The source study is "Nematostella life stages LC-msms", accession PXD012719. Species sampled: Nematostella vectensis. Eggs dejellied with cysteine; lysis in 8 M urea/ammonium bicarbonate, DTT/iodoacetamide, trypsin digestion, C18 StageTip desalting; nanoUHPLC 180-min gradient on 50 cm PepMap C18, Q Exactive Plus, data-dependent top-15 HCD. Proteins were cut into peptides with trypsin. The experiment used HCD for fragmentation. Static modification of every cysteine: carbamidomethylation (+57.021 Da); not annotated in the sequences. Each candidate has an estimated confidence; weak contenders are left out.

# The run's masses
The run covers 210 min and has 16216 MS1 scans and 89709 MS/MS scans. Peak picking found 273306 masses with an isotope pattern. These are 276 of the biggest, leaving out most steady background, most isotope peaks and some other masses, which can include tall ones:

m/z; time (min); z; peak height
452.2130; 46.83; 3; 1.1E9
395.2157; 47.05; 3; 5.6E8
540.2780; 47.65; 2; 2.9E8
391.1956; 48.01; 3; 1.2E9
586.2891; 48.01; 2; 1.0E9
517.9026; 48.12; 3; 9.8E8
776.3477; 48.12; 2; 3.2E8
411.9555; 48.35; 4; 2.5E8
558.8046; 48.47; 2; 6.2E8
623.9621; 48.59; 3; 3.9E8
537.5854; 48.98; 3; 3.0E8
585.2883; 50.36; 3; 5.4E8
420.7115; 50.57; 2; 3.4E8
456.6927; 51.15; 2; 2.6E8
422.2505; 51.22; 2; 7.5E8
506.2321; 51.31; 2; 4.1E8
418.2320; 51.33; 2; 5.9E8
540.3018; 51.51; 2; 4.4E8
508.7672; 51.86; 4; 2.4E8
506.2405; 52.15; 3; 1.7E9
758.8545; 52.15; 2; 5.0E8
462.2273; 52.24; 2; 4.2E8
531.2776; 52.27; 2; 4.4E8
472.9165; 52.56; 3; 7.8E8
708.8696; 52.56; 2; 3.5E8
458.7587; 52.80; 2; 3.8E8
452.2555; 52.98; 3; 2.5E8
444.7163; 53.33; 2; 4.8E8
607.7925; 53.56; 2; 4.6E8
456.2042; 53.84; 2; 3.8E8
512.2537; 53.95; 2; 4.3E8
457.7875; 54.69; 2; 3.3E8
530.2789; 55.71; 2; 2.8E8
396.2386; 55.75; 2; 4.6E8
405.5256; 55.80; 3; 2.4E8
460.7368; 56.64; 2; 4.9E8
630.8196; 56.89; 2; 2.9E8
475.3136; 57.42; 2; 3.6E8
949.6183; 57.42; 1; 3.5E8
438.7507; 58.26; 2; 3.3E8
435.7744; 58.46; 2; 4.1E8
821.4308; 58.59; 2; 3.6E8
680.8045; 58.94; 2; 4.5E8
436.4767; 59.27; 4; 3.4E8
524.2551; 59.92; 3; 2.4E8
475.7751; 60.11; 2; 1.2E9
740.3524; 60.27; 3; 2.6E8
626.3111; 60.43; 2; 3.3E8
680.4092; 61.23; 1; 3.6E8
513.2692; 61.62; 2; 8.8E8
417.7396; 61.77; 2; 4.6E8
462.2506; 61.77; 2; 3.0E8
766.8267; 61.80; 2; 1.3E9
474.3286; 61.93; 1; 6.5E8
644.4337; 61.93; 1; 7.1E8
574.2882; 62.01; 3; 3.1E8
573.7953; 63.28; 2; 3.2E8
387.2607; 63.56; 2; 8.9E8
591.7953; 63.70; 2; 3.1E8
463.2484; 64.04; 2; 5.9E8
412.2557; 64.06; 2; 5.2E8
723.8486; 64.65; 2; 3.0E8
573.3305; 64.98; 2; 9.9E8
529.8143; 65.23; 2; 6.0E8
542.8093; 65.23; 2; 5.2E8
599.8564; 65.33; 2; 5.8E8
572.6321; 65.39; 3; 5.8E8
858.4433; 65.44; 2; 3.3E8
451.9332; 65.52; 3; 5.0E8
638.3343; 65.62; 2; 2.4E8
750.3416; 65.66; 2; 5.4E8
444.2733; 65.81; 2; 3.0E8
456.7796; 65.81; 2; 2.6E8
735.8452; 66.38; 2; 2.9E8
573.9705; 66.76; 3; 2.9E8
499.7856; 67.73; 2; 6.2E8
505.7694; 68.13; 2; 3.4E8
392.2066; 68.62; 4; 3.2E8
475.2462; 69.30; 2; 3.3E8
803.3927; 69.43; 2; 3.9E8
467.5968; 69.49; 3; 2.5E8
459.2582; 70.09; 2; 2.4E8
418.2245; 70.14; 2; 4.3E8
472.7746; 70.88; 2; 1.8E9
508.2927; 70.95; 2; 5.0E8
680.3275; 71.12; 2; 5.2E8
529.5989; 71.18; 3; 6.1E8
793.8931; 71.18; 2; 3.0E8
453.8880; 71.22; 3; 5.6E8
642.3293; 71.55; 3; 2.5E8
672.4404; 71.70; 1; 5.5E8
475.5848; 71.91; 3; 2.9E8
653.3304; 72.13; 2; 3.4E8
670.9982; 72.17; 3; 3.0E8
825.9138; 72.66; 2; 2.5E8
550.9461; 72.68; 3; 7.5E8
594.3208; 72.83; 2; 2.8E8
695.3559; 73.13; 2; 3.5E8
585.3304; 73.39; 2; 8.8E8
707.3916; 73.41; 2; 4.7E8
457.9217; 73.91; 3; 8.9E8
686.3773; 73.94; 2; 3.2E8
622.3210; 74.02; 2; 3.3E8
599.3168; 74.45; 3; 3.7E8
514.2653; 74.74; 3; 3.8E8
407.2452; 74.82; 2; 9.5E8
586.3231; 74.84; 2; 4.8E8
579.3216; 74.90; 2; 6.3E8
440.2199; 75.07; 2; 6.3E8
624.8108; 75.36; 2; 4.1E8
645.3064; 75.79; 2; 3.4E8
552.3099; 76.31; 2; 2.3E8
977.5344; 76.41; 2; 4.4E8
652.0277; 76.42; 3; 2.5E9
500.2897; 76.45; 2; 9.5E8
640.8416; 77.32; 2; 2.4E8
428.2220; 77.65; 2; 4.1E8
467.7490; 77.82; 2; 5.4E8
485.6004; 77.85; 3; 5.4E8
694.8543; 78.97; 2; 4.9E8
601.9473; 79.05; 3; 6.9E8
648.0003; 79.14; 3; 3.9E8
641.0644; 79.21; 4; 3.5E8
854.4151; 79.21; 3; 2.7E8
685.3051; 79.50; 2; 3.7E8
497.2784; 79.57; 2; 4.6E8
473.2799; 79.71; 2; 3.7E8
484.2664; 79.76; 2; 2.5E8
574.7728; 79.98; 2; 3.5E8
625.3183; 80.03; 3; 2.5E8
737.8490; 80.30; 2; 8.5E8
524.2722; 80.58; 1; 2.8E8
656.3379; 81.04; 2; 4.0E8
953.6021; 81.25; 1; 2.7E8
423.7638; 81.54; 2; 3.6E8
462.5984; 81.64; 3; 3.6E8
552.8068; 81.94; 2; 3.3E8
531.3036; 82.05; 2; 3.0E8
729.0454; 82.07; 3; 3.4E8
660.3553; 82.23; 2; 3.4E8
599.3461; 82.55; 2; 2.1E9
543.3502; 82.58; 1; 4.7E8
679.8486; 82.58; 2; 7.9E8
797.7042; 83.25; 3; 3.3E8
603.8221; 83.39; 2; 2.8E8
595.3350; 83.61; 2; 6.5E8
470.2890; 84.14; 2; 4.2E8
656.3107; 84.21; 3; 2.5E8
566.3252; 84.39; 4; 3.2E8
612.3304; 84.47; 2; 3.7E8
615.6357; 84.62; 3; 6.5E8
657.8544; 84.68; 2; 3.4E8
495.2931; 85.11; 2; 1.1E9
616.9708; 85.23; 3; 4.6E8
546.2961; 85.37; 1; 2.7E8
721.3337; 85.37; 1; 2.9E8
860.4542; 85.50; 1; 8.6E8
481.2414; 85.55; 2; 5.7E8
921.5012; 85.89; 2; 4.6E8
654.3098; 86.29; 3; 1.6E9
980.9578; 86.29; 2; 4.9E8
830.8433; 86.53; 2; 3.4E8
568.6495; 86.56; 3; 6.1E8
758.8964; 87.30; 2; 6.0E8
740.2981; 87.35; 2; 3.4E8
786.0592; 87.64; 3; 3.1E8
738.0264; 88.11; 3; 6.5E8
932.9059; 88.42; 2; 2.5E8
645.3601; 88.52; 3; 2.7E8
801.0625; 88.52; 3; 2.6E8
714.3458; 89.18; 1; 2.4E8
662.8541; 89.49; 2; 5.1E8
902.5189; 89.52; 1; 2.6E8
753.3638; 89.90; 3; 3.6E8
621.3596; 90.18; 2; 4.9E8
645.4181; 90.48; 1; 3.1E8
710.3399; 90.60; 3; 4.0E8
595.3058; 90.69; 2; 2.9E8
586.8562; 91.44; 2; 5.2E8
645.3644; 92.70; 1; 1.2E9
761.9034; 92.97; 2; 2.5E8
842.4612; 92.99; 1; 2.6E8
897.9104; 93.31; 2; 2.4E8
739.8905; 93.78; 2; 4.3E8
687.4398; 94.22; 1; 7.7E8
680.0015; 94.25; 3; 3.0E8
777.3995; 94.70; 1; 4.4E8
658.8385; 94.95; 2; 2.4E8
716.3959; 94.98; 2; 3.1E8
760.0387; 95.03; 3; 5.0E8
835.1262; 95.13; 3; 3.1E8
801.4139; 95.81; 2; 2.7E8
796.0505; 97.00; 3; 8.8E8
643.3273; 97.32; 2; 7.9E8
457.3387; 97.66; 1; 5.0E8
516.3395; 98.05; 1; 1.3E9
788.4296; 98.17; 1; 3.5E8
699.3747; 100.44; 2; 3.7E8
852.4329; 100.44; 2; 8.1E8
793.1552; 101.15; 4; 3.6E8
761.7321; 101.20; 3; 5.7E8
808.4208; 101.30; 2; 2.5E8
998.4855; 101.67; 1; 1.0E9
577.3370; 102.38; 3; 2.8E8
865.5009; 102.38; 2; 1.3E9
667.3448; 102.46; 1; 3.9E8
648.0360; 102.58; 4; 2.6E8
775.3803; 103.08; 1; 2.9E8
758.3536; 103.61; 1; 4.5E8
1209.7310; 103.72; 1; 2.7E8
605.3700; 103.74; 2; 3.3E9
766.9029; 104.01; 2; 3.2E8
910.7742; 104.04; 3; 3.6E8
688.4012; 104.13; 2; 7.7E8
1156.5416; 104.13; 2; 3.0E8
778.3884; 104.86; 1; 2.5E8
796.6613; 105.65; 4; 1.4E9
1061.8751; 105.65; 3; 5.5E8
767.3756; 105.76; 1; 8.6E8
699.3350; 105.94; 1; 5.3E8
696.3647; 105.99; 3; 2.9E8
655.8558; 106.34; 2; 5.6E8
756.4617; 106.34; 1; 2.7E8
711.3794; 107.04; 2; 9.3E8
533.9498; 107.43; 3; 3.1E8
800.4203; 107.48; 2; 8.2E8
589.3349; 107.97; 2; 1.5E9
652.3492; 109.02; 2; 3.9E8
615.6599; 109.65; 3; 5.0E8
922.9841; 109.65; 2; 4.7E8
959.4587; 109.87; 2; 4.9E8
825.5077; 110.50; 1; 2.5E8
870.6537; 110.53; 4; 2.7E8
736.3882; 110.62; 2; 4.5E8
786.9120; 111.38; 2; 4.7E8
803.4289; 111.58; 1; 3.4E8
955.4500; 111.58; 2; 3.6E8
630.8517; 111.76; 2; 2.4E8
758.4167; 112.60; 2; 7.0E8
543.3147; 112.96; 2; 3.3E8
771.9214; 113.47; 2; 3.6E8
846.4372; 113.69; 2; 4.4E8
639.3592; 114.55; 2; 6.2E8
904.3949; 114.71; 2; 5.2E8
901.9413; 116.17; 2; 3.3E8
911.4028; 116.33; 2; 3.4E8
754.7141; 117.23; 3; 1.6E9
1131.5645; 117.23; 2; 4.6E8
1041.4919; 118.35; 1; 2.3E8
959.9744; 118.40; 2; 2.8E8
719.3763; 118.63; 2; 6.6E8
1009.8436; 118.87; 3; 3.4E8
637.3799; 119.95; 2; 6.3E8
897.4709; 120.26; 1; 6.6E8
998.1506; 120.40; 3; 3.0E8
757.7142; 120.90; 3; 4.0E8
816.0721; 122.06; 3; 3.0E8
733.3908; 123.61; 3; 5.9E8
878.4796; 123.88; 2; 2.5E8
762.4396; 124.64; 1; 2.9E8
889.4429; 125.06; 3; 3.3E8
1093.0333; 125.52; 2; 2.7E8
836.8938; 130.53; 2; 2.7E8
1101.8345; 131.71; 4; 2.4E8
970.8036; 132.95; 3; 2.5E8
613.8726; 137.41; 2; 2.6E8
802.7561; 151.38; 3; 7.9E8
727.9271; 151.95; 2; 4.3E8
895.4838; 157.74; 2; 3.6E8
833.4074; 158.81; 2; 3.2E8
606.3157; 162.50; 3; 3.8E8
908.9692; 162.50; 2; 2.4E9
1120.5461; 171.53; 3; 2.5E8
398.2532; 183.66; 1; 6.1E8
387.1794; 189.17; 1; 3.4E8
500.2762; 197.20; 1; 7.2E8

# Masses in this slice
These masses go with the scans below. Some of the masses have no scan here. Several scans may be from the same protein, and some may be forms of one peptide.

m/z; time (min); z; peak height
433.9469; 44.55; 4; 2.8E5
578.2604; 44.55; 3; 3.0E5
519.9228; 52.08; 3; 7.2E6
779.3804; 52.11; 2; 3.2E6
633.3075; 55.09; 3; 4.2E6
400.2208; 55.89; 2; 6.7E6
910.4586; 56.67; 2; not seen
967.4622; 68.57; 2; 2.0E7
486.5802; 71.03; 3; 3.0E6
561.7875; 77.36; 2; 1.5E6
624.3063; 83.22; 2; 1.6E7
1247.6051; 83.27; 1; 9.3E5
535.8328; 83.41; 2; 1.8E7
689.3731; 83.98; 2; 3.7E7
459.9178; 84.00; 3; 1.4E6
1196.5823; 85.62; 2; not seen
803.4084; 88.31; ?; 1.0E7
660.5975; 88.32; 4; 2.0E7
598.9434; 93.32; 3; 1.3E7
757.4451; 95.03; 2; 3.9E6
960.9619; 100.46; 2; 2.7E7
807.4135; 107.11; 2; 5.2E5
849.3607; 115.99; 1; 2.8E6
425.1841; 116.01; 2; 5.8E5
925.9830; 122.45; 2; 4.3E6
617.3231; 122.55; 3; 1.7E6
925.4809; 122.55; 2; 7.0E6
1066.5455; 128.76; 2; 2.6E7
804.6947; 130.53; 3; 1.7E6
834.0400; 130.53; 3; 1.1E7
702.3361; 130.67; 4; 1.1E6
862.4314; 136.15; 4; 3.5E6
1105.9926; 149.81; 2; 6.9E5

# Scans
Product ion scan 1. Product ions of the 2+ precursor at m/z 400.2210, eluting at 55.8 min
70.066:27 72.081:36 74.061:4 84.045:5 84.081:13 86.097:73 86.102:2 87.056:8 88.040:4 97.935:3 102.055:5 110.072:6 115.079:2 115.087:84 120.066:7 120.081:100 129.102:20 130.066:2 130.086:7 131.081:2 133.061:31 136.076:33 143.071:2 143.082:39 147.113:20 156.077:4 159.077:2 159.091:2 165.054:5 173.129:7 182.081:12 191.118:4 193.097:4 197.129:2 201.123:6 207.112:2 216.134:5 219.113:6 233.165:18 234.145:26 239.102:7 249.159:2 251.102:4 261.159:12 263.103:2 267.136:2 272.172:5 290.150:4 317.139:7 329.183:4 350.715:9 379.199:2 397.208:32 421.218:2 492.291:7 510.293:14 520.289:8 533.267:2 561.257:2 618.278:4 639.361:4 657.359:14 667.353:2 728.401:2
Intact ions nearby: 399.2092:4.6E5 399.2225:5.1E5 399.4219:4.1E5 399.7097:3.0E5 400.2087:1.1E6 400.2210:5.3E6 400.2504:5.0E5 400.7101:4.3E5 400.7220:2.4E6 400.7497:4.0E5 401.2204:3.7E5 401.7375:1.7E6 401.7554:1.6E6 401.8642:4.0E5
Peaks accounted for:
84.081  Imm-K-NH3
86.097  Imm-L/I
115.087  a2
120.081  Imm-F
129.102  y1-H2O
130.086  y1-NH3
136.076  Imm-Y
143.082  b2
147.113  y1
191.118  internal AF-CO
216.134  y2-H2O
219.113  internal AF
233.165  internal FL-CO
234.145  y2
251.102  internal YS
261.159  internal FL
290.150  b3
329.183  y5^2+
379.199  y3-H2O
397.208  y3
510.293  y4
657.359  y5
728.401  y6
Proposed peptides:
- AAFLYSK, 0.99

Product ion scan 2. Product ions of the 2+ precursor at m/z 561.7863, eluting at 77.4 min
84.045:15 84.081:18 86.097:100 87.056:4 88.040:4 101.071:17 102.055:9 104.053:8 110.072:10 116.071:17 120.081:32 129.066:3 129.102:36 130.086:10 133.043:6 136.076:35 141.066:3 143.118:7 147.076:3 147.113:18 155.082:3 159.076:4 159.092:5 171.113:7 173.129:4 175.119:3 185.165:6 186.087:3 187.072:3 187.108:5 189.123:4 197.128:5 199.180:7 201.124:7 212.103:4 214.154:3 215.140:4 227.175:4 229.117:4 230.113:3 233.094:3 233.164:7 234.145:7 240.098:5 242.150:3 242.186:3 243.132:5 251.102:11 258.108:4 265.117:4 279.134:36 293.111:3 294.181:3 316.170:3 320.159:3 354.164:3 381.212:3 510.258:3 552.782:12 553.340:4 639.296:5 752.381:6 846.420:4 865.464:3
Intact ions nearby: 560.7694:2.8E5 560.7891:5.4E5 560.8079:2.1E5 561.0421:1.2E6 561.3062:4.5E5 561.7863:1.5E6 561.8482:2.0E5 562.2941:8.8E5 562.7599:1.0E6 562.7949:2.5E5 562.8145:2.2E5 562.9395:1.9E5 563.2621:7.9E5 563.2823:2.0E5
Peaks accounted for:
84.045  Imm-E-H2O
84.081  Imm-K-NH3
86.097  Imm-L/I
101.071  a1
102.055  Imm-E
120.081  Imm-F
129.102  y1-H2O
130.086  y1-NH3
147.113  y1
230.113  a2
234.145  y2
240.098  b2-H2O
258.108  b2
354.164  b3-NH3
381.212  y3
510.258  y4
552.782  parent-H2O^2+
639.296  y5
752.381  y6
865.464  y7
Proposed peptides:
- QEILEEFSK, 0.99

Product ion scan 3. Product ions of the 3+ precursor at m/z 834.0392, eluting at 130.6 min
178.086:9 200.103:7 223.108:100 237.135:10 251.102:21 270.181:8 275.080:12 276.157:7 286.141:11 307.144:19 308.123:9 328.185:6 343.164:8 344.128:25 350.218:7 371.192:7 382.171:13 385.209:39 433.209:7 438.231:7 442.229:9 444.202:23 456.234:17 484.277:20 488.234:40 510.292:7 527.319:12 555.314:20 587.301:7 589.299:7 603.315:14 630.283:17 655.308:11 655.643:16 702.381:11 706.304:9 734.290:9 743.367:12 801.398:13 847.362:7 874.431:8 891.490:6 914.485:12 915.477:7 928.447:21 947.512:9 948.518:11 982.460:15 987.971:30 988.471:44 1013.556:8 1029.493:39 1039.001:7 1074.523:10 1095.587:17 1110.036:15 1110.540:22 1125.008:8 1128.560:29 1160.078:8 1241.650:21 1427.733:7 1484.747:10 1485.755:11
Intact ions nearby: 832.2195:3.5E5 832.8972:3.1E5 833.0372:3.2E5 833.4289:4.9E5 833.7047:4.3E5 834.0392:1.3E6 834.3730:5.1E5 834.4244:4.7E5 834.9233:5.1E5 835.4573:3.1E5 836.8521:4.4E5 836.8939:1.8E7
Peaks accounted for:
223.108  a2
251.102  b2
275.080  internal GGC
307.144  y2
308.123  b3
344.128  internal PMD
444.202  y3
630.283  y4
743.367  y5
928.447  y7
987.971  y16^2+
988.471  y16^2+ iso1
1029.493  y8
1125.008  y19^2+
1128.560  y9
1241.650  y10
1427.733  y11
1484.747  y12
1485.755  y12 iso1
Proposed peptides:
- SYGGCPMDFGWLVTGQLWHCK via the M+1 peak, 0.99

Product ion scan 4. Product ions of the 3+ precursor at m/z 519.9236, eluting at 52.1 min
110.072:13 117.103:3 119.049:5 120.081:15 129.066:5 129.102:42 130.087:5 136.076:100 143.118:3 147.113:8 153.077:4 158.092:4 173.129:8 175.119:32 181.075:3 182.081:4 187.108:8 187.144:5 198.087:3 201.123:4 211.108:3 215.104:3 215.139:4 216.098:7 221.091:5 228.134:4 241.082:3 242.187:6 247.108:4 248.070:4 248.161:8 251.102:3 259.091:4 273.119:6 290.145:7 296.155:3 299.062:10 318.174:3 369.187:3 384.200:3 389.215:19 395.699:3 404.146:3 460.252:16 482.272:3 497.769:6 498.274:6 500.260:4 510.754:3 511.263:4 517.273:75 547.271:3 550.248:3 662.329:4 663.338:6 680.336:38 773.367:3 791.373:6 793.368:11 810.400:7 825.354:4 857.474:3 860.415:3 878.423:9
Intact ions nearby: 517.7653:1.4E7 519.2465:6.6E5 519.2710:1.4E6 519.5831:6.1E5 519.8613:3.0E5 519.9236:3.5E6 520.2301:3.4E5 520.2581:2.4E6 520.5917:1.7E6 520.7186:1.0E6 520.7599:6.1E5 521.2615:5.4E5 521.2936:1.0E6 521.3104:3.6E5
Peaks accounted for:
129.066  internal GA
136.076  Imm-Y
158.092  y1-NH3
175.119  y1
187.108  internal VD-CO
198.087  internal SQ-H2O
215.104  internal VD
216.098  internal SQ
221.091  internal YG
228.134  internal GAV
241.082  internal EE-H2O
242.187  b2
251.102  internal YS
259.091  internal EE
273.119  y2-NH3
290.145  y2
389.215  y3
395.699  y7-H2O^2+
460.252  y4
517.273  y5
550.248  internal KEEY
662.329  y6-H2O
663.338  b5
680.336  y6
791.373  y7-NH3
860.415  b7-H2O
878.423  b7
Proposed peptides:
- LKEEYSQYGAVDR, 0.98

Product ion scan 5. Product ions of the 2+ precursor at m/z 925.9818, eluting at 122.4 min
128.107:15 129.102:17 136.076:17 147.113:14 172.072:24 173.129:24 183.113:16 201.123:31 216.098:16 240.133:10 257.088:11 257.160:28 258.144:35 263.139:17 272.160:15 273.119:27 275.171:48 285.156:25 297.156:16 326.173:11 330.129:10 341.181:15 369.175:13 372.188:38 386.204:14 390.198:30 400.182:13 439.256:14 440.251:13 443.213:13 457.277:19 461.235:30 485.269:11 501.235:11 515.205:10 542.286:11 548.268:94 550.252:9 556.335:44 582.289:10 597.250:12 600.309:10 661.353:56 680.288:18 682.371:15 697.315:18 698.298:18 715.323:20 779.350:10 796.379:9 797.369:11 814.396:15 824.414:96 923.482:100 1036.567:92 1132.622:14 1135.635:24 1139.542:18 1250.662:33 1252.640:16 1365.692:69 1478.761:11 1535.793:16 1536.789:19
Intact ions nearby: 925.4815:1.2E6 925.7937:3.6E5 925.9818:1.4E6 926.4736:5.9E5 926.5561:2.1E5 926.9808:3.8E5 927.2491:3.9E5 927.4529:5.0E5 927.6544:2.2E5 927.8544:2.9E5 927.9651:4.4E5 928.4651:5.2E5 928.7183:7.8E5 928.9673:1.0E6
Peaks accounted for:
129.102  y1-H2O
136.076  Imm-Y
147.113  y1
172.072  internal NG
173.129  a2
183.113  b2-H2O
201.123  b2
216.098  internal TN
257.160  y2-H2O
258.144  y2-NH3
263.139  internal VY
272.160  internal LSA
273.119  internal TNG
275.171  y2
285.156  internal NGL
297.156  b3-H2O
330.129  internal DDV
372.188  b4
386.204  internal TNGL
390.198  y3
400.182  internal NGLD
443.213  internal LDDV
457.277  a5
461.235  y4
485.269  b5
548.268  y5
582.289  b6-H2O
661.353  y6
697.315  b7-H2O
698.298  b7-NH3
715.323  b7
796.379  b8-H2O
797.369  b8-NH3
814.396  b8
824.414  y7
923.482  y8
1036.567  y9
1135.635  y10
1250.662  y11
1365.692  y12
1478.761  y13
1535.793  y14
1536.789  y14 iso1
Proposed peptides:
- VTNGLDDVIVYLSADQK via the M+1 peak, 0.99

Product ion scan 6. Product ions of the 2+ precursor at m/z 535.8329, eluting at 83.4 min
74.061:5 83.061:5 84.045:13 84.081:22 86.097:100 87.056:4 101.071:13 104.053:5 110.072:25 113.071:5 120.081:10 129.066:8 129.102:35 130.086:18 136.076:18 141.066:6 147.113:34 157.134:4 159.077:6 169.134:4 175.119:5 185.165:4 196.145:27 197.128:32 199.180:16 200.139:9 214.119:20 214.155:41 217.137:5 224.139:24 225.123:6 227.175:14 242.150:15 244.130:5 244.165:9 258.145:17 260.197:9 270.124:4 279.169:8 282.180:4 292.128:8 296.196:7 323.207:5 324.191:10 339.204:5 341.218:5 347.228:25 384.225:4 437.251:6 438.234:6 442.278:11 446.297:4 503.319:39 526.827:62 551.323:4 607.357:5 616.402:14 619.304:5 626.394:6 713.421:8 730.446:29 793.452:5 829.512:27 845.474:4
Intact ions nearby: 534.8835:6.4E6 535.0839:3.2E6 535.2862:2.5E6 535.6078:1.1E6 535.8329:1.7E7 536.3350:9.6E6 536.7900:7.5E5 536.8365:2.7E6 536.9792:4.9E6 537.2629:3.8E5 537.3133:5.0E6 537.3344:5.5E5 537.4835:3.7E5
Peaks accounted for:
84.045  Imm-Q-NH3
84.081  Imm-K-NH3
86.097  Imm-L/I
87.056  Imm-N
101.071  a1
129.102  y1-H2O
130.086  y1-NH3
147.113  y1
214.119  internal VN
214.155  a2
224.139  b2-H2O
225.123  b2-NH3
242.150  b2
244.130  internal GVS
260.197  y2
323.207  b3-H2O
324.191  b3-NH3
341.218  b3
347.228  y3
384.225  internal VNIG
437.251  b4-H2O
438.234  b4-NH3
446.297  y4
503.319  y5
526.827  parent-H2O^2+
551.323  b5-NH3
607.357  b6-H2O
616.402  y6
713.421  y7-NH3
730.446  y7
793.452  b8-H2O
829.512  y8
Proposed peptides:
- QLVNIGVSLK, 0.99

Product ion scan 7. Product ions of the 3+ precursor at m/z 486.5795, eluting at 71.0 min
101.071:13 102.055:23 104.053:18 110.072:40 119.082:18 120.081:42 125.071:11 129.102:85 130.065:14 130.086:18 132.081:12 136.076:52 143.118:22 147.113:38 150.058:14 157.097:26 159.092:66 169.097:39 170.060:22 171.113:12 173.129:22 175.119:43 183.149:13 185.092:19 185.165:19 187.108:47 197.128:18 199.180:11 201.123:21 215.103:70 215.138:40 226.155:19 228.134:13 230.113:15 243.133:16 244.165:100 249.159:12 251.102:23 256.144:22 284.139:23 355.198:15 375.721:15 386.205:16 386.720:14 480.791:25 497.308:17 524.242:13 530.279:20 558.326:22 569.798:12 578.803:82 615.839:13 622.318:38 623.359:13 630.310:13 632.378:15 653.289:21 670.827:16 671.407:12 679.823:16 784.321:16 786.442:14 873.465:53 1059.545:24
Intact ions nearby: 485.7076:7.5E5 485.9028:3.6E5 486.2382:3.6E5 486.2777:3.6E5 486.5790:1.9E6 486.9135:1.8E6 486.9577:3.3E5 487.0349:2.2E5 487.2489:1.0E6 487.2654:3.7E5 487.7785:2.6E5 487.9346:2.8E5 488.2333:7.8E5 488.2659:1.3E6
Peaks accounted for:
102.055  Imm-E
129.102  y1-H2O
130.086  y1-NH3
147.113  y1
159.092  Imm-W
187.108  y3^2+
215.103  b2
226.155  y2-H2O
244.165  y2
355.198  y3-H2O
386.205  y10^3+
530.279  y9^2+
558.326  y5
569.798  y10-H2O^2+
578.803  y10^2+
622.318  y11^2+
670.827  y12-H2O^2+
671.407  y6
786.442  y7
873.465  y8
1059.545  y9
Proposed peptides:
- VDSPWSDLGKEPK, 0.99

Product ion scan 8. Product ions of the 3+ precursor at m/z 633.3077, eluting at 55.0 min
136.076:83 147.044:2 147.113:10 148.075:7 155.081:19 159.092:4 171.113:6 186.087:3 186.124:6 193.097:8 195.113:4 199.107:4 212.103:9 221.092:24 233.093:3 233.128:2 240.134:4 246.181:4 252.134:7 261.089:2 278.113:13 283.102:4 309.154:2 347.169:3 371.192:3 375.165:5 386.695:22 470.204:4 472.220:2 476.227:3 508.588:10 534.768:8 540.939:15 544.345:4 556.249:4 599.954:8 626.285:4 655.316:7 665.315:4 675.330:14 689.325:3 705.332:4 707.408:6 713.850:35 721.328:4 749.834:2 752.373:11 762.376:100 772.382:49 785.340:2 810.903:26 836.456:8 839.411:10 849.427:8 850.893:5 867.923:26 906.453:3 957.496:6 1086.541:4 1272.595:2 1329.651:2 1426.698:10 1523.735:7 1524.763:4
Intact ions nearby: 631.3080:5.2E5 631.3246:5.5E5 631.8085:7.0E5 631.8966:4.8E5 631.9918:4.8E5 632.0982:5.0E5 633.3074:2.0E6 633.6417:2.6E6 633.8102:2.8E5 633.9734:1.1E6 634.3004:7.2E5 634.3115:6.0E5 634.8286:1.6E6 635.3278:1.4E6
Peaks accounted for:
136.076  Imm-Y
147.113  y1
155.081  internal GP
159.092  Imm-W
186.124  internal GK
193.097  a2
195.113  internal PP
212.103  internal GGP
221.092  b2
252.134  internal GPP
278.113  b3
309.154  internal GGPP
347.169  a4
375.165  b4
386.695  y8^2+
470.204  internal PGWE
472.220  b5
534.768  y11-H2O^2+
540.939  y16^3+
626.285  b7
655.316  internal PGWEGK
675.330  y7
689.325  b14^2+
705.332  y14-NH3^2+
713.850  y14^2+
762.376  y15^2+
772.382  y8
810.903  y16^2+
839.411  y17^2+
867.923  y18^2+
957.496  y10
1086.541  y11
1329.651  y13
1426.698  y14
1523.735  y15
Proposed peptides:
- YGGPPPGWEGKPPGTGSEK, 0.99

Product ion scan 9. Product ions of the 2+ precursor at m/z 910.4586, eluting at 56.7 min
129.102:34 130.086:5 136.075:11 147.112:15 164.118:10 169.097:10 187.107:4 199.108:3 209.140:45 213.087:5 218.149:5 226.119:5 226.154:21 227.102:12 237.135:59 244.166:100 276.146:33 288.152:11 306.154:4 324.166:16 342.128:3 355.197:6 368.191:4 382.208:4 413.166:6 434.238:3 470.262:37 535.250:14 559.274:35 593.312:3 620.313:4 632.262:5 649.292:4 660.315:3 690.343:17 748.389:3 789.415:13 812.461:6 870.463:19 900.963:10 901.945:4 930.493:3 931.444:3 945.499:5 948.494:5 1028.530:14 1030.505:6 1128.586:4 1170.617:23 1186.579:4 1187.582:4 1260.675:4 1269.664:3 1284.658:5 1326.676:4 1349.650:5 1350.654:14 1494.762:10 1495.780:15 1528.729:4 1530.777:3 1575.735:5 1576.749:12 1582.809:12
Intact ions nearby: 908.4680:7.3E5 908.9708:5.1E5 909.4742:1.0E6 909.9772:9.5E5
Peaks accounted for:
129.102  y1-H2O
130.086  y1-NH3
136.075  Imm-Y
147.112  y1
226.154  y2-H2O
244.166  y2
355.197  y3-H2O
382.208  internal PQGV
470.262  y4
535.250  b5
632.262  b6-NH3
649.292  b6
690.343  y6
789.415  y7
870.463  y8-H2O
900.963  parent-H2O^2+
945.499  y9
1030.505  b10
1170.617  y11
1186.579  b12
1187.582  b12 iso1
1284.658  y12
1349.650  b13
1350.654  b13 iso1
1575.735  b15
1576.749  b15 iso1
Proposed peptides:
- KYGADNPQGVVGYPEPK via the M+1 peak, 0.99

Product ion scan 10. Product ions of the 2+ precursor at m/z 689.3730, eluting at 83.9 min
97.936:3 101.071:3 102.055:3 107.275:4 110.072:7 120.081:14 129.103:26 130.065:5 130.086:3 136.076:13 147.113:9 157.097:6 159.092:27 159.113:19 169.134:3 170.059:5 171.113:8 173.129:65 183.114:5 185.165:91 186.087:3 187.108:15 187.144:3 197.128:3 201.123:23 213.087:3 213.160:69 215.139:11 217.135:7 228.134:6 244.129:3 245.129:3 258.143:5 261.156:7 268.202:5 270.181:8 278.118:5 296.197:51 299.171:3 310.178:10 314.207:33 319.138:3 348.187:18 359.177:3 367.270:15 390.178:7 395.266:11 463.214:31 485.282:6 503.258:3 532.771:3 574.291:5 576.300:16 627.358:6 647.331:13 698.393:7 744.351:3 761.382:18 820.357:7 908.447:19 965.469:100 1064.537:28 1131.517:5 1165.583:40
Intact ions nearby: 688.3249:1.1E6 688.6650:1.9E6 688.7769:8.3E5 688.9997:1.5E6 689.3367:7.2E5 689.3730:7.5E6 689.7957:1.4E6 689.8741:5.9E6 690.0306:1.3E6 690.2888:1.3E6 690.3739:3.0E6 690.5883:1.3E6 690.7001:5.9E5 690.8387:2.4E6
Peaks accounted for:
120.081  Imm-F
129.103  y1-H2O
130.086  y1-NH3
147.113  y1
157.097  internal VG
173.129  internal TV-CO
183.114  internal TV-H2O
185.165  a2
186.087  internal NA
187.144  internal LT-CO
197.128  internal LT-H2O
201.123  internal TV
213.160  b2
215.139  internal LT
244.129  y2-NH3
258.143  internal TVG
261.156  y2
296.197  b3-H2O
299.171  internal NAI
314.207  b3
319.138  internal GFN
348.187  y3
390.178  internal GFNA
395.266  b4-H2O
463.214  y4
532.771  y10^2+
574.291  y11-H2O^2+
576.300  y5
647.331  y6
744.351  y7-NH3
761.382  y7
908.447  y8
965.469  y9
1064.537  y10
1165.583  y11
Proposed peptides:
- VLTVGFNAIDSNK, 0.99

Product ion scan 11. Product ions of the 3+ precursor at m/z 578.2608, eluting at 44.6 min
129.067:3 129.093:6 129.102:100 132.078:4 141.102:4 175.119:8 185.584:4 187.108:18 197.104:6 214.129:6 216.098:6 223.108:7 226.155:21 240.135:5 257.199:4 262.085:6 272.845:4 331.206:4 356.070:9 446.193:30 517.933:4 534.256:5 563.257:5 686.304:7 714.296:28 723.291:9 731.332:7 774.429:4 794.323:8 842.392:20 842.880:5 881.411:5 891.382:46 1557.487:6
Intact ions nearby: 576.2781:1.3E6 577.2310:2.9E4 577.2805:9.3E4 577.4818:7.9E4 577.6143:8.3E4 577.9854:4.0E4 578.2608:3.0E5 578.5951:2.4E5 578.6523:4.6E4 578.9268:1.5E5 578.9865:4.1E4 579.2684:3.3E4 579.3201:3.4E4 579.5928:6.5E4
Peaks accounted for:
175.119  y1
197.104  b2-NH3
214.129  b2
226.155  internal KP
446.193  y7^2+
563.257  y4
686.304  a6
714.296  b6
723.291  y5
794.323  y6
842.392  b7
891.382  y7
Proposed peptides:
- GRPNCEKPACMQER, 0.99

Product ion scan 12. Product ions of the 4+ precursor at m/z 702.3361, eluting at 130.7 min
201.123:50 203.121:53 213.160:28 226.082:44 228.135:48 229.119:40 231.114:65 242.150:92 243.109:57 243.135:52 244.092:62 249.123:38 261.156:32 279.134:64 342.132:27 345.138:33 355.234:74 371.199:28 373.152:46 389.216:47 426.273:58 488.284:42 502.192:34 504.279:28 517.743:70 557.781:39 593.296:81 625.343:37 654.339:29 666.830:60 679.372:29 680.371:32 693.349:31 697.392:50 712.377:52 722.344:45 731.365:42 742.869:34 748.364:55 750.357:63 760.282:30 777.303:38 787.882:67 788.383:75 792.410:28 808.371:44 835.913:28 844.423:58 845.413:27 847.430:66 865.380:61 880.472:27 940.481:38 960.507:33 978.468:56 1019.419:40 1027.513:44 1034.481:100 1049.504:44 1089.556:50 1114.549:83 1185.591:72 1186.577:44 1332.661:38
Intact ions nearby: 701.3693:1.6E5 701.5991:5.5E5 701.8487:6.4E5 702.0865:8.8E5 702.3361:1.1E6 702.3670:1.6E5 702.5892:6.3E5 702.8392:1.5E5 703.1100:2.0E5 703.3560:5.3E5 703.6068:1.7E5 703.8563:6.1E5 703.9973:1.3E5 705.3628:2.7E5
Peaks accounted for:
242.150  internal GAL
249.123  a2
261.156  y2
373.152  b3-H2O
389.216  y3
488.284  y4
502.192  b4-H2O
557.781  y10^2+
593.296  y11^2+
625.343  y5
666.830  y12^2+
712.377  y6
722.344  y13-NH3^2+
760.282  b7-NH3
777.303  b7
787.882  y14^2+
788.383  y14^2+ iso1
835.913  y15-NH3^2+
844.423  y15^2+
940.481  y8
1019.419  b9
1027.513  y9
1114.549  y10
1185.591  y11
1332.661  y12
Proposed peptides:
- EFNEEGALEVLNQFASSDLSHVQNK via the M+1 peak, 0.95

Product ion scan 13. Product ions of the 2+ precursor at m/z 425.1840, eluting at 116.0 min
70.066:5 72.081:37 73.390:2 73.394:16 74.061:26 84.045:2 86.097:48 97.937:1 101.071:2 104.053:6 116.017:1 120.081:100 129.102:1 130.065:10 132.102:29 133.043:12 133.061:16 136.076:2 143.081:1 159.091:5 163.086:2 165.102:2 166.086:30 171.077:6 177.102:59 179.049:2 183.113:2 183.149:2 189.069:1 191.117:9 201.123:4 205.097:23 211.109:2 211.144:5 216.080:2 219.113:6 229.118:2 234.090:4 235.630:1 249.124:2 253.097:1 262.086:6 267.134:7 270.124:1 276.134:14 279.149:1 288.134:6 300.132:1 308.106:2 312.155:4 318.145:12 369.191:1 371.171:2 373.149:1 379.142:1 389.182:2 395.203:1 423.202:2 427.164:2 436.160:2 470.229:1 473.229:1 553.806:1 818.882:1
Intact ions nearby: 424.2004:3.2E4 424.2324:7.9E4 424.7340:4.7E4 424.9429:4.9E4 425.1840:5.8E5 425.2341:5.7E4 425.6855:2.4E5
Peaks accounted for:
74.061  Imm-T
120.081  Imm-F
133.043  Imm-C(cam)
166.086  y1
177.102  a2
191.117  internal FA-CO
205.097  b2
219.113  internal FA
234.090  internal CT-CO
249.124  y2-H2O
262.086  internal CT
267.134  y2
276.134  b3
308.106  internal FC
379.142  internal AFC
423.202  b4
427.164  y3
Proposed peptides:
- GFAFCTF, 0.95

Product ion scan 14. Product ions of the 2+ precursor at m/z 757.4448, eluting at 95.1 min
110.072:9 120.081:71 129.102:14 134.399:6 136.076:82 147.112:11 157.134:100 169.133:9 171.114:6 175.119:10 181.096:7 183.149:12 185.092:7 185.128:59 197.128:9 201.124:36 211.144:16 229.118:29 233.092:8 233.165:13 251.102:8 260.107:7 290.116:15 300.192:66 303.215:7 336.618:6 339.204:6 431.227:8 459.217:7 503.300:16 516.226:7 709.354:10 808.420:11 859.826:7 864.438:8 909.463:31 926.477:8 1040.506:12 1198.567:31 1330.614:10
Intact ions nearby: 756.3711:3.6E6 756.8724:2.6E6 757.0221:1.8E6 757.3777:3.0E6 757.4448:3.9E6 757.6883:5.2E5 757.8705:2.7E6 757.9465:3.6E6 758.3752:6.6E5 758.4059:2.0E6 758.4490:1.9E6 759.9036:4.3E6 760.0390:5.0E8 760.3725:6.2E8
Peaks accounted for: no ion series assigned
Proposed peptides: unidentified

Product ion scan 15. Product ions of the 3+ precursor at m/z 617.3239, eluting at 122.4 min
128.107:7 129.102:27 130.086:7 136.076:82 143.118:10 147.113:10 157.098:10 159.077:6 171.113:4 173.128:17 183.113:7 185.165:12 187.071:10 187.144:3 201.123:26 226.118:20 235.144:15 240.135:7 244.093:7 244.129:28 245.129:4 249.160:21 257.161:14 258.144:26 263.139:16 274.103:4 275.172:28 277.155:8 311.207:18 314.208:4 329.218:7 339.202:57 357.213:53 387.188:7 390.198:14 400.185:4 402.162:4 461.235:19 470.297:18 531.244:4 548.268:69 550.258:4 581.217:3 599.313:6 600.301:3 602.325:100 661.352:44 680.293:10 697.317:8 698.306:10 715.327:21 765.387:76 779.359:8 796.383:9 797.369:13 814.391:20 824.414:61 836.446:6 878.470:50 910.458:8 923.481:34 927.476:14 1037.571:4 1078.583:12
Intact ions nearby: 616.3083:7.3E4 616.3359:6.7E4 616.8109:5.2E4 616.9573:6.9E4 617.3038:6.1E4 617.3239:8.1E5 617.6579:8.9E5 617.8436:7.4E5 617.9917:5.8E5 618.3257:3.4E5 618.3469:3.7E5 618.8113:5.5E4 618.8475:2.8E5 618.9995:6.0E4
Peaks accounted for:
129.102  y1-H2O
130.086  y1-NH3
136.076  Imm-Y
143.118  internal GL-CO
147.113  y1
159.077  internal SA
171.113  internal GL
173.128  a2
183.113  b2-H2O
187.071  internal AD
201.123  b2
235.144  internal VY-CO
244.093  internal DQ
249.160  internal YL-CO
257.161  y2-H2O
258.144  y2-NH3
263.139  internal VY
274.103  internal SAD
275.172  y2
277.155  internal YL
387.188  internal LSAD
390.198  y3
400.185  internal NGLD
402.162  internal SADQ
461.235  y4
531.244  y5-NH3
548.268  y5
600.301  b6
661.352  y6
697.317  b7-H2O
715.327  b7
796.383  b8-H2O
797.369  b8-NH3
814.391  b8
824.414  y7
910.458  b9-NH3
923.481  y8
927.476  b9
Proposed peptides:
- VTNGLDDVIVYLSADQK, 0.99

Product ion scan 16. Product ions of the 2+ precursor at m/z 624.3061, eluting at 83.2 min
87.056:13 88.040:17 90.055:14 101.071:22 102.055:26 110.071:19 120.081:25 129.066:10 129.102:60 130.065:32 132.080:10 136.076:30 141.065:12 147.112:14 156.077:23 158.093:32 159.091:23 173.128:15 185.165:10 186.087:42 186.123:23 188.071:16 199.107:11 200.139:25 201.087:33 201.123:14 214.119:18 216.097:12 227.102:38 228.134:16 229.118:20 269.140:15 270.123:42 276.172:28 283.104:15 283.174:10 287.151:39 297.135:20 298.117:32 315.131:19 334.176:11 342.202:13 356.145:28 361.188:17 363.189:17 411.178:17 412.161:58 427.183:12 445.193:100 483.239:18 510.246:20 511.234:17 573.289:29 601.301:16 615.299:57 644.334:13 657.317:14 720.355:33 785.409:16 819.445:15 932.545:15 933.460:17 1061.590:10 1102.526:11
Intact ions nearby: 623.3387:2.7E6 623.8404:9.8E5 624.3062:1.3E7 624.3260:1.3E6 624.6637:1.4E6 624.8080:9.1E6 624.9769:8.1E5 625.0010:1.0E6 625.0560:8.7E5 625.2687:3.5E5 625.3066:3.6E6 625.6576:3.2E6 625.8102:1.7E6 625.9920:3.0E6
Peaks accounted for:
87.056  Imm-N
90.055  y1
101.071  a1
102.055  Imm-E
120.081  Imm-F
159.091  Imm-W
186.123  internal NV-CO
199.107  internal PE-CO
201.087  y2-H2O
214.119  internal NV
227.102  internal PE
276.172  internal FK
287.151  y5^2+
297.135  b2-H2O
298.117  b2-NH3
356.145  internal PEE
361.188  internal NVF
411.178  b3-H2O
412.161  b3-NH3
427.183  y4-H2O
445.193  y4
510.246  b4-H2O
511.234  b4-NH3
573.289  y5
615.299  parent-H2O^2+
657.317  b5-H2O
720.355  y6
785.409  b6-H2O
933.460  y8
1102.526  y9-NH3
Proposed peptides:
- QWNVFKPEEA, 0.99

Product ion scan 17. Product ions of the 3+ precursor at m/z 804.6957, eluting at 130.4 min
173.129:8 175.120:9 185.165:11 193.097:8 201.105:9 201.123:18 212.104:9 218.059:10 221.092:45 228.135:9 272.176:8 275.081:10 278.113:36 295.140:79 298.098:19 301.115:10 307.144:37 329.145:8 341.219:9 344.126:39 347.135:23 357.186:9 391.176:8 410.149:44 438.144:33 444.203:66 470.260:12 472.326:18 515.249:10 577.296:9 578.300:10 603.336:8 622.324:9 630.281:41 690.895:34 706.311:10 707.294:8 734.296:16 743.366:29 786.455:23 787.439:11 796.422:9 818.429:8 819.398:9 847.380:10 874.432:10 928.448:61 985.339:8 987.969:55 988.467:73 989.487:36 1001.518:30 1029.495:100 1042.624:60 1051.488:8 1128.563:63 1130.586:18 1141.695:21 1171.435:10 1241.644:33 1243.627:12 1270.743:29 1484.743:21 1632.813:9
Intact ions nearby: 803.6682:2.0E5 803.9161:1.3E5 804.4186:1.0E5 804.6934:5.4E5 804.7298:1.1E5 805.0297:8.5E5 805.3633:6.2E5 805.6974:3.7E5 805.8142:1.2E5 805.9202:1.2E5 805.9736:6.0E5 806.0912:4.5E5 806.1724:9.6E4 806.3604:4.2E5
Peaks accounted for:
173.129  internal VT-CO
193.097  a2
201.123  internal VT
218.059  internal GC
221.092  b2
275.081  internal GGC
278.113  b3
298.098  internal HC
307.144  y2
344.126  internal PMD
391.176  internal FGW
410.149  a4
438.144  b4
444.203  y3
515.249  y8^2+
630.281  y4
734.296  internal PMDFGW
743.366  y5
928.448  y7
987.969  y16^2+
988.467  y16^2+ iso1
1029.495  y8
1128.563  y9
1171.435  b10
1241.644  y10
1484.743  y12
Proposed peptides:
- YGGCPMDFGWLVTGQLWHCK, 0.99

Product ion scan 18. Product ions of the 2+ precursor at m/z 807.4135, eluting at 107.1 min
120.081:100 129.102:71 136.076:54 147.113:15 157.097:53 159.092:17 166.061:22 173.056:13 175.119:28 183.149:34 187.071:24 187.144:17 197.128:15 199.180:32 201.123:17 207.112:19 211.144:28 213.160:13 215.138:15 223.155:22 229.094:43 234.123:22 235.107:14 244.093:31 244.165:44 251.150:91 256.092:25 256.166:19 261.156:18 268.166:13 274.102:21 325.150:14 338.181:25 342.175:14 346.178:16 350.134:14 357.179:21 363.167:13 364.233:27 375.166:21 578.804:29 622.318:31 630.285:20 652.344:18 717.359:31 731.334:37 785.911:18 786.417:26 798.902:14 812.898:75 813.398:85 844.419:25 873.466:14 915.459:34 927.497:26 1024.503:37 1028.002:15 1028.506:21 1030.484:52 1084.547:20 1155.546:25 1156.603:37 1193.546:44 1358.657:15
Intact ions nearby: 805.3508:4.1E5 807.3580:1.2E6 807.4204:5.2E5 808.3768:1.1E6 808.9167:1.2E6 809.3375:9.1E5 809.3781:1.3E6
Against scan 7, the neutral mass is about 156.10 Da heavier. Recurring here: that scan's y1, y2, y8, y10^2+ and y11^2+.
Peaks accounted for:
129.102  a1
147.113  y1
157.097  b1
159.092  Imm-W
244.165  y2
256.166  b2
578.804  y10^2+
622.318  y11^2+
798.902  parent-NH3^2+
873.466  y8
1156.603  y10
1358.657  y12
Proposed peptides:
- (+43.01)-LVDSPWSDLGKEPK, 0.85
- another sequence or form, 0.15

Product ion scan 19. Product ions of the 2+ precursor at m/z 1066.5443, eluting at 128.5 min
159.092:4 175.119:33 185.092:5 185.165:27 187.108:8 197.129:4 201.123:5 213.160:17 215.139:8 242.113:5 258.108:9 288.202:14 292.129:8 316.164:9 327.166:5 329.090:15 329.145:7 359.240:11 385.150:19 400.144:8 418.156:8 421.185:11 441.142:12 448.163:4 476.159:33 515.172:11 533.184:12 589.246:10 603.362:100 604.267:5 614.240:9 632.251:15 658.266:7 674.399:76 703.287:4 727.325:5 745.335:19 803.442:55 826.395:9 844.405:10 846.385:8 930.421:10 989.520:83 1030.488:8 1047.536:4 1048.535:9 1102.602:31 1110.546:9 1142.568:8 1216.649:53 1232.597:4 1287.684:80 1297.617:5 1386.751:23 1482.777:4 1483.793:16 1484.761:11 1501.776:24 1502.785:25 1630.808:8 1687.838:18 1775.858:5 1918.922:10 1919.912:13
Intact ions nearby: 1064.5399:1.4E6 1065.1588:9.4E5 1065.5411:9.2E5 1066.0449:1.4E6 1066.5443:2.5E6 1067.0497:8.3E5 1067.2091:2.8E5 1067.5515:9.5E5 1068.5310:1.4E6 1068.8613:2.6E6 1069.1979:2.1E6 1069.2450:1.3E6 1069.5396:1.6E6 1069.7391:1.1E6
Peaks accounted for:
159.092  Imm-W
175.119  y1
185.165  a2
187.108  internal VS
213.160  b2
288.202  y2
316.164  internal APF
359.240  y3
603.362  y5
674.399  y6
727.325  b8-H2O
745.335  b8
803.442  y7
826.395  b9-H2O
844.405  b9
989.520  y8
1102.602  y9
1484.761  y13-H2O
1775.858  y16
1919.912  y18
Proposed peptides:
- LVSGSGEDVADLWEAPFAIR, 0.90

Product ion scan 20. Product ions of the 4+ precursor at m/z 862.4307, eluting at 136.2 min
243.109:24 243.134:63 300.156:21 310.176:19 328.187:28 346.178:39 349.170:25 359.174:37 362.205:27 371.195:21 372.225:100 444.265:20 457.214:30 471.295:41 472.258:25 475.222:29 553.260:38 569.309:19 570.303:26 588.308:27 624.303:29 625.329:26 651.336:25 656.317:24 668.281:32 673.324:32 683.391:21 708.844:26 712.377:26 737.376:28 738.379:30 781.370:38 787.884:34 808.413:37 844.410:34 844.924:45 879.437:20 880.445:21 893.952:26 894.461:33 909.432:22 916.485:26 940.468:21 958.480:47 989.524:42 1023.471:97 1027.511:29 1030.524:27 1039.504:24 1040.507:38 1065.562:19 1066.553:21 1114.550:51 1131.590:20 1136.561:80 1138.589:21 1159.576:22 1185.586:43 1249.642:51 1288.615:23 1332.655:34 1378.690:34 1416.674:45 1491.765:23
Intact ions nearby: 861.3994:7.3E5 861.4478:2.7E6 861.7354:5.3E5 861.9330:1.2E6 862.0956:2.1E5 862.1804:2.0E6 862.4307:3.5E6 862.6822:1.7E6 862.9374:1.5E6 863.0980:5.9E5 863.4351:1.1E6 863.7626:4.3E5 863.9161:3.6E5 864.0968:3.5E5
Peaks accounted for:
300.156  b3
371.195  b4
673.324  b12^2+
708.844  b13^2+
712.377  y6
787.884  y14^2+
844.410  y15^2+
879.437  b16^2+
893.952  y16^2+
894.461  y16^2+ iso1
916.485  b8
940.468  y8
958.480  y17^2+
1027.511  y9
1030.524  b9
1114.550  y10
1159.576  b10
1185.586  y11
1288.615  b11
1332.655  y12
1416.674  b13
Proposed peptides:
- ALDALREFNEEGALEVLNQFASSDLSHVQNK via the M+2 peak, 0.98

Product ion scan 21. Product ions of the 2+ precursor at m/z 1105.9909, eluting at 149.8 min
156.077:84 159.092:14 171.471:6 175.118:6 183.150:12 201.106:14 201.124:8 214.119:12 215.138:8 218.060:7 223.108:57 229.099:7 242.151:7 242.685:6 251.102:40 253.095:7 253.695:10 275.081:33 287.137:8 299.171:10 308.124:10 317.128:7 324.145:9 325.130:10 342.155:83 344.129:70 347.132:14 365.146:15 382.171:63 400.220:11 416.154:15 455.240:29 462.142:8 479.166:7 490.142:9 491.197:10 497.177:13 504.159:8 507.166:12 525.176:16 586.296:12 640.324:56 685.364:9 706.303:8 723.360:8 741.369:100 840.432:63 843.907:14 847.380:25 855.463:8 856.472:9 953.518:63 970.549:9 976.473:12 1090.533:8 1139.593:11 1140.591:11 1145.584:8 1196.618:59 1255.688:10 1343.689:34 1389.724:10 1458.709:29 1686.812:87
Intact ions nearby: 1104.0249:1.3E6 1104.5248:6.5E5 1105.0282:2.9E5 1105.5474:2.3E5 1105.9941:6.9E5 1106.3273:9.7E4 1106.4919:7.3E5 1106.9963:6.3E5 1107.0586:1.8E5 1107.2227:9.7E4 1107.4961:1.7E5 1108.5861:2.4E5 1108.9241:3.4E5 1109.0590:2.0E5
Peaks accounted for:
156.077  y1
159.092  Imm-W
201.106  internal PM-CO
201.124  internal VT
218.060  internal GC
223.108  a2
229.099  internal PM
242.151  internal QL
251.102  b2
275.081  internal GGC
287.137  internal TGQ
299.171  internal GQL
308.124  b3
324.145  y2-H2O
342.155  y2
344.129  internal PMD
347.132  b4-H2O
365.146  b4
400.220  internal TGQL
455.240  y3
491.197  internal PMDF
497.177  a5
504.159  internal CPMD
507.166  b5-H2O
525.176  b5
640.324  y5
723.360  y6-H2O
741.369  y6
840.432  y7
843.907  y14^2+
953.518  y8
1139.593  y9
1140.591  y9 iso1
1196.618  y10
1343.689  y11
1458.709  y12
1686.812  y14
Proposed peptides:
- SYGGCPMDFGWLVTGQLWH, 0.99

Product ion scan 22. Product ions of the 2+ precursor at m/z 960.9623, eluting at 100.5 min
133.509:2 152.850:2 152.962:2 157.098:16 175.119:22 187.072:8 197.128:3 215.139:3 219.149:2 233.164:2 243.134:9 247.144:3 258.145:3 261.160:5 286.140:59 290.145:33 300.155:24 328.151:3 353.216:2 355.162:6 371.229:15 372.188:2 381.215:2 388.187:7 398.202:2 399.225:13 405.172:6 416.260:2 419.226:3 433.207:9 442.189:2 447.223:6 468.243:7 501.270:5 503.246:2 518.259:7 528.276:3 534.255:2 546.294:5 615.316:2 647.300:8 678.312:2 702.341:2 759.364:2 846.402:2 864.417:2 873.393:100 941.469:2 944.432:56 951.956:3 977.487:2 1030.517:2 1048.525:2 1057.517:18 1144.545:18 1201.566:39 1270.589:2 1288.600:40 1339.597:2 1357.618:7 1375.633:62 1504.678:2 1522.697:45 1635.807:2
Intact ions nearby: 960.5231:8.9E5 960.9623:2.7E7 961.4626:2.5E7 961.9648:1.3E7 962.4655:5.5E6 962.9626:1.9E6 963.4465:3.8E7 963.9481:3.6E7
Peaks accounted for:
157.098  b2
175.119  y1
187.072  internal GE
215.139  internal EI-CO
233.164  internal IF-CO
243.134  internal EI
258.145  a3
261.160  internal IF
286.140  b3
290.145  y2
300.155  internal GEI
371.229  a4
381.215  b4-H2O
399.225  b4
405.172  y3
447.223  internal GEIF
518.259  y4
528.276  b5-H2O
546.294  b5
615.316  b6-H2O
647.300  y5
702.341  b7-H2O
759.364  b8-H2O
846.402  b9-H2O
864.417  b9
873.393  y7
944.432  y8
951.956  parent-H2O^2+
977.487  b10
1030.517  b11-H2O
1048.525  b11
1057.517  y9
1144.545  y10
1201.566  y11
1270.589  y12-H2O
1288.600  y12
1357.618  y13-H2O
1375.633  y13
1504.678  y14-H2O
1522.697  y14
Proposed peptides:
- VGEIFSSGSLAPEELDDR, 0.99

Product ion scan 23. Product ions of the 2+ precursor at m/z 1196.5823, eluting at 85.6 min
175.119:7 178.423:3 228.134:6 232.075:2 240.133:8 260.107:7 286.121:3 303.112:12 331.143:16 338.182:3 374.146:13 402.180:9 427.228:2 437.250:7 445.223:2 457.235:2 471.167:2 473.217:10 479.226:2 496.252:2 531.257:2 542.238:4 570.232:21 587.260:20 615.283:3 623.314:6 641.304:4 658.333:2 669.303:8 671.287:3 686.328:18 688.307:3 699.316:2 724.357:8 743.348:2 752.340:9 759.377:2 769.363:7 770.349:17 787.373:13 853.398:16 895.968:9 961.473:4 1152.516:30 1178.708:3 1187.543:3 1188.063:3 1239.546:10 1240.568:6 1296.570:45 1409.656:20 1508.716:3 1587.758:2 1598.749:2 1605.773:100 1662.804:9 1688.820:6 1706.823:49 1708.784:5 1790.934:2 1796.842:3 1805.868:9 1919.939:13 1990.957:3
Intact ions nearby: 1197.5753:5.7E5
Peaks accounted for:
175.119  y1
232.075  internal CA
260.107  b2
303.112  internal CAA
331.143  b3
338.182  y2
374.146  internal CAAA
402.180  b4
437.250  y3
445.223  a5
473.217  b5
570.232  b6-NH3
587.260  b6
623.314  y5
658.333  a7
669.303  b7-NH3
686.328  b7
724.357  y6
759.377  a8
769.363  b8-H2O
770.349  b8-NH3
787.373  b8
853.398  y7
1152.516  y10
1188.063  parent-NH3^2+
1239.546  y11
1296.570  y12
1409.656  y13
1508.716  y14
1587.758  y15-H2O
1605.773  y15
1688.820  y16-H2O
1706.823  y16
1919.939  y18
1990.957  y19
Proposed peptides:
- VCAAANVTPVLGSPSDETGEVYR, 0.99

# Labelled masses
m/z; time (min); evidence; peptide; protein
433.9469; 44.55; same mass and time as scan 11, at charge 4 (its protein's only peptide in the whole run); GRPNCEKPACMQER; Thyroglobulin type-1 domain-containing protein (A7S7B7) (rests on one peptide)
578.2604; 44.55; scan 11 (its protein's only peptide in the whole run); GRPNCEKPACMQER; Thyroglobulin type-1 domain-containing protein (A7S7B7) (rests on one peptide)
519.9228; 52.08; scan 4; LKEEYSQYGAVDR; RRM domain-containing protein (A7SC28)
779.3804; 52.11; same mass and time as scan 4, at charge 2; LKEEYSQYGAVDR; RRM domain-containing protein (A7SC28)
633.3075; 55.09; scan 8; YGGPPPGWEGKPPGTGSEK; RRM domain-containing protein (A7SC28)
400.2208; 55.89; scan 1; AAFLYSK; Uncharacterized protein (A7S2W7)
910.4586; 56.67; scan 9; KYGADNPQGVVGYPEPK via the M+1 peak; RRM domain-containing protein (A7SC28)
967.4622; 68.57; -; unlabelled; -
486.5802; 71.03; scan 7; VDSPWSDLGKEPK; Uncharacterized protein (A7S2W7)
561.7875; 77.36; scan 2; QEILEEFSK; RRM domain-containing protein (A7SC28)
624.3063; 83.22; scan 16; QWNVFKPEEA; Uncharacterized protein (A7S2W7)
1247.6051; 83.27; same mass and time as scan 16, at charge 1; QWNVFKPEEA; Uncharacterized protein (A7S2W7)
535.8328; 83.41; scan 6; QLVNIGVSLK; RRM domain-containing protein (A7SC28)
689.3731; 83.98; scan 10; VLTVGFNAIDSNK; Uncharacterized protein (A7S2W7)
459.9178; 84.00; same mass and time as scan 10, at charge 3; VLTVGFNAIDSNK; Uncharacterized protein (A7S2W7)
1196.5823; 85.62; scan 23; VCAAANVTPVLGSPSDETGEVYR; AP-3 complex subunit beta C-terminal domain-containing protein (A7SUC1)
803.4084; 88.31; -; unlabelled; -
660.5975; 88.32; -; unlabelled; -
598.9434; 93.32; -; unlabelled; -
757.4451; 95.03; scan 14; unlabelled; -
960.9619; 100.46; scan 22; VGEIFSSGSLAPEELDDR; RRM domain-containing protein (A7SC28)
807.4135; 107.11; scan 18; (+43.01)-LVDSPWSDLGKEPK; Uncharacterized protein (A7S2W7)
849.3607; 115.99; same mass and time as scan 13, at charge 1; GFAFCTF; RRM domain-containing protein (A7SC28)
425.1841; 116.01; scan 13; GFAFCTF; RRM domain-containing protein (A7SC28)
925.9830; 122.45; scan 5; VTNGLDDVIVYLSADQK via the M+1 peak; RRM domain-containing protein (A7SC28)
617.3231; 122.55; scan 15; VTNGLDDVIVYLSADQK; RRM domain-containing protein (A7SC28)
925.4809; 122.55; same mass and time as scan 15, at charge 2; VTNGLDDVIVYLSADQK; RRM domain-containing protein (A7SC28)
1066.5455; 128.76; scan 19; LVSGSGEDVADLWEAPFAIR; Uncharacterized protein (A7S2W7)
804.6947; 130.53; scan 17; YGGCPMDFGWLVTGQLWHCK; Uncharacterized protein (A7S2W7)
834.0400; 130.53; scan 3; SYGGCPMDFGWLVTGQLWHCK via the M+1 peak; Uncharacterized protein (A7S2W7)
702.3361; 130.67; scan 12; EFNEEGALEVLNQFASSDLSHVQNK via the M+1 peak; RRM domain-containing protein (A7SC28)
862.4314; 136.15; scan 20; ALDALREFNEEGALEVLNQFASSDLSHVQNK via the M+2 peak; RRM domain-containing protein (A7SC28)
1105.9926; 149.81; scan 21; SYGGCPMDFGWLVTGQLWH; Uncharacterized protein (A7S2W7)

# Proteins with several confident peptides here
- Scans 1, 3, 7, 10, 16, 17, 18, 19 and 21: 9 peptides of Uncharacterized protein (NEMVEDRAFT_v1g205949, A7S2W7). These scans cover residues 268-287, 311-320, 331-343, 352-365, 385-405 and 413-419 of its 443 residues.
- Scans 2, 4, 5, 6, 8, 9, 12, 13, 15, 20 and 22: 10 peptides of RRM domain-containing protein (NEMVEDRAFT_v1g209974, A7SC28). These scans cover residues 13-22, 27-75, 131-149, 194-200, 247-272, 345-357 and 524-540 of its 587 residues.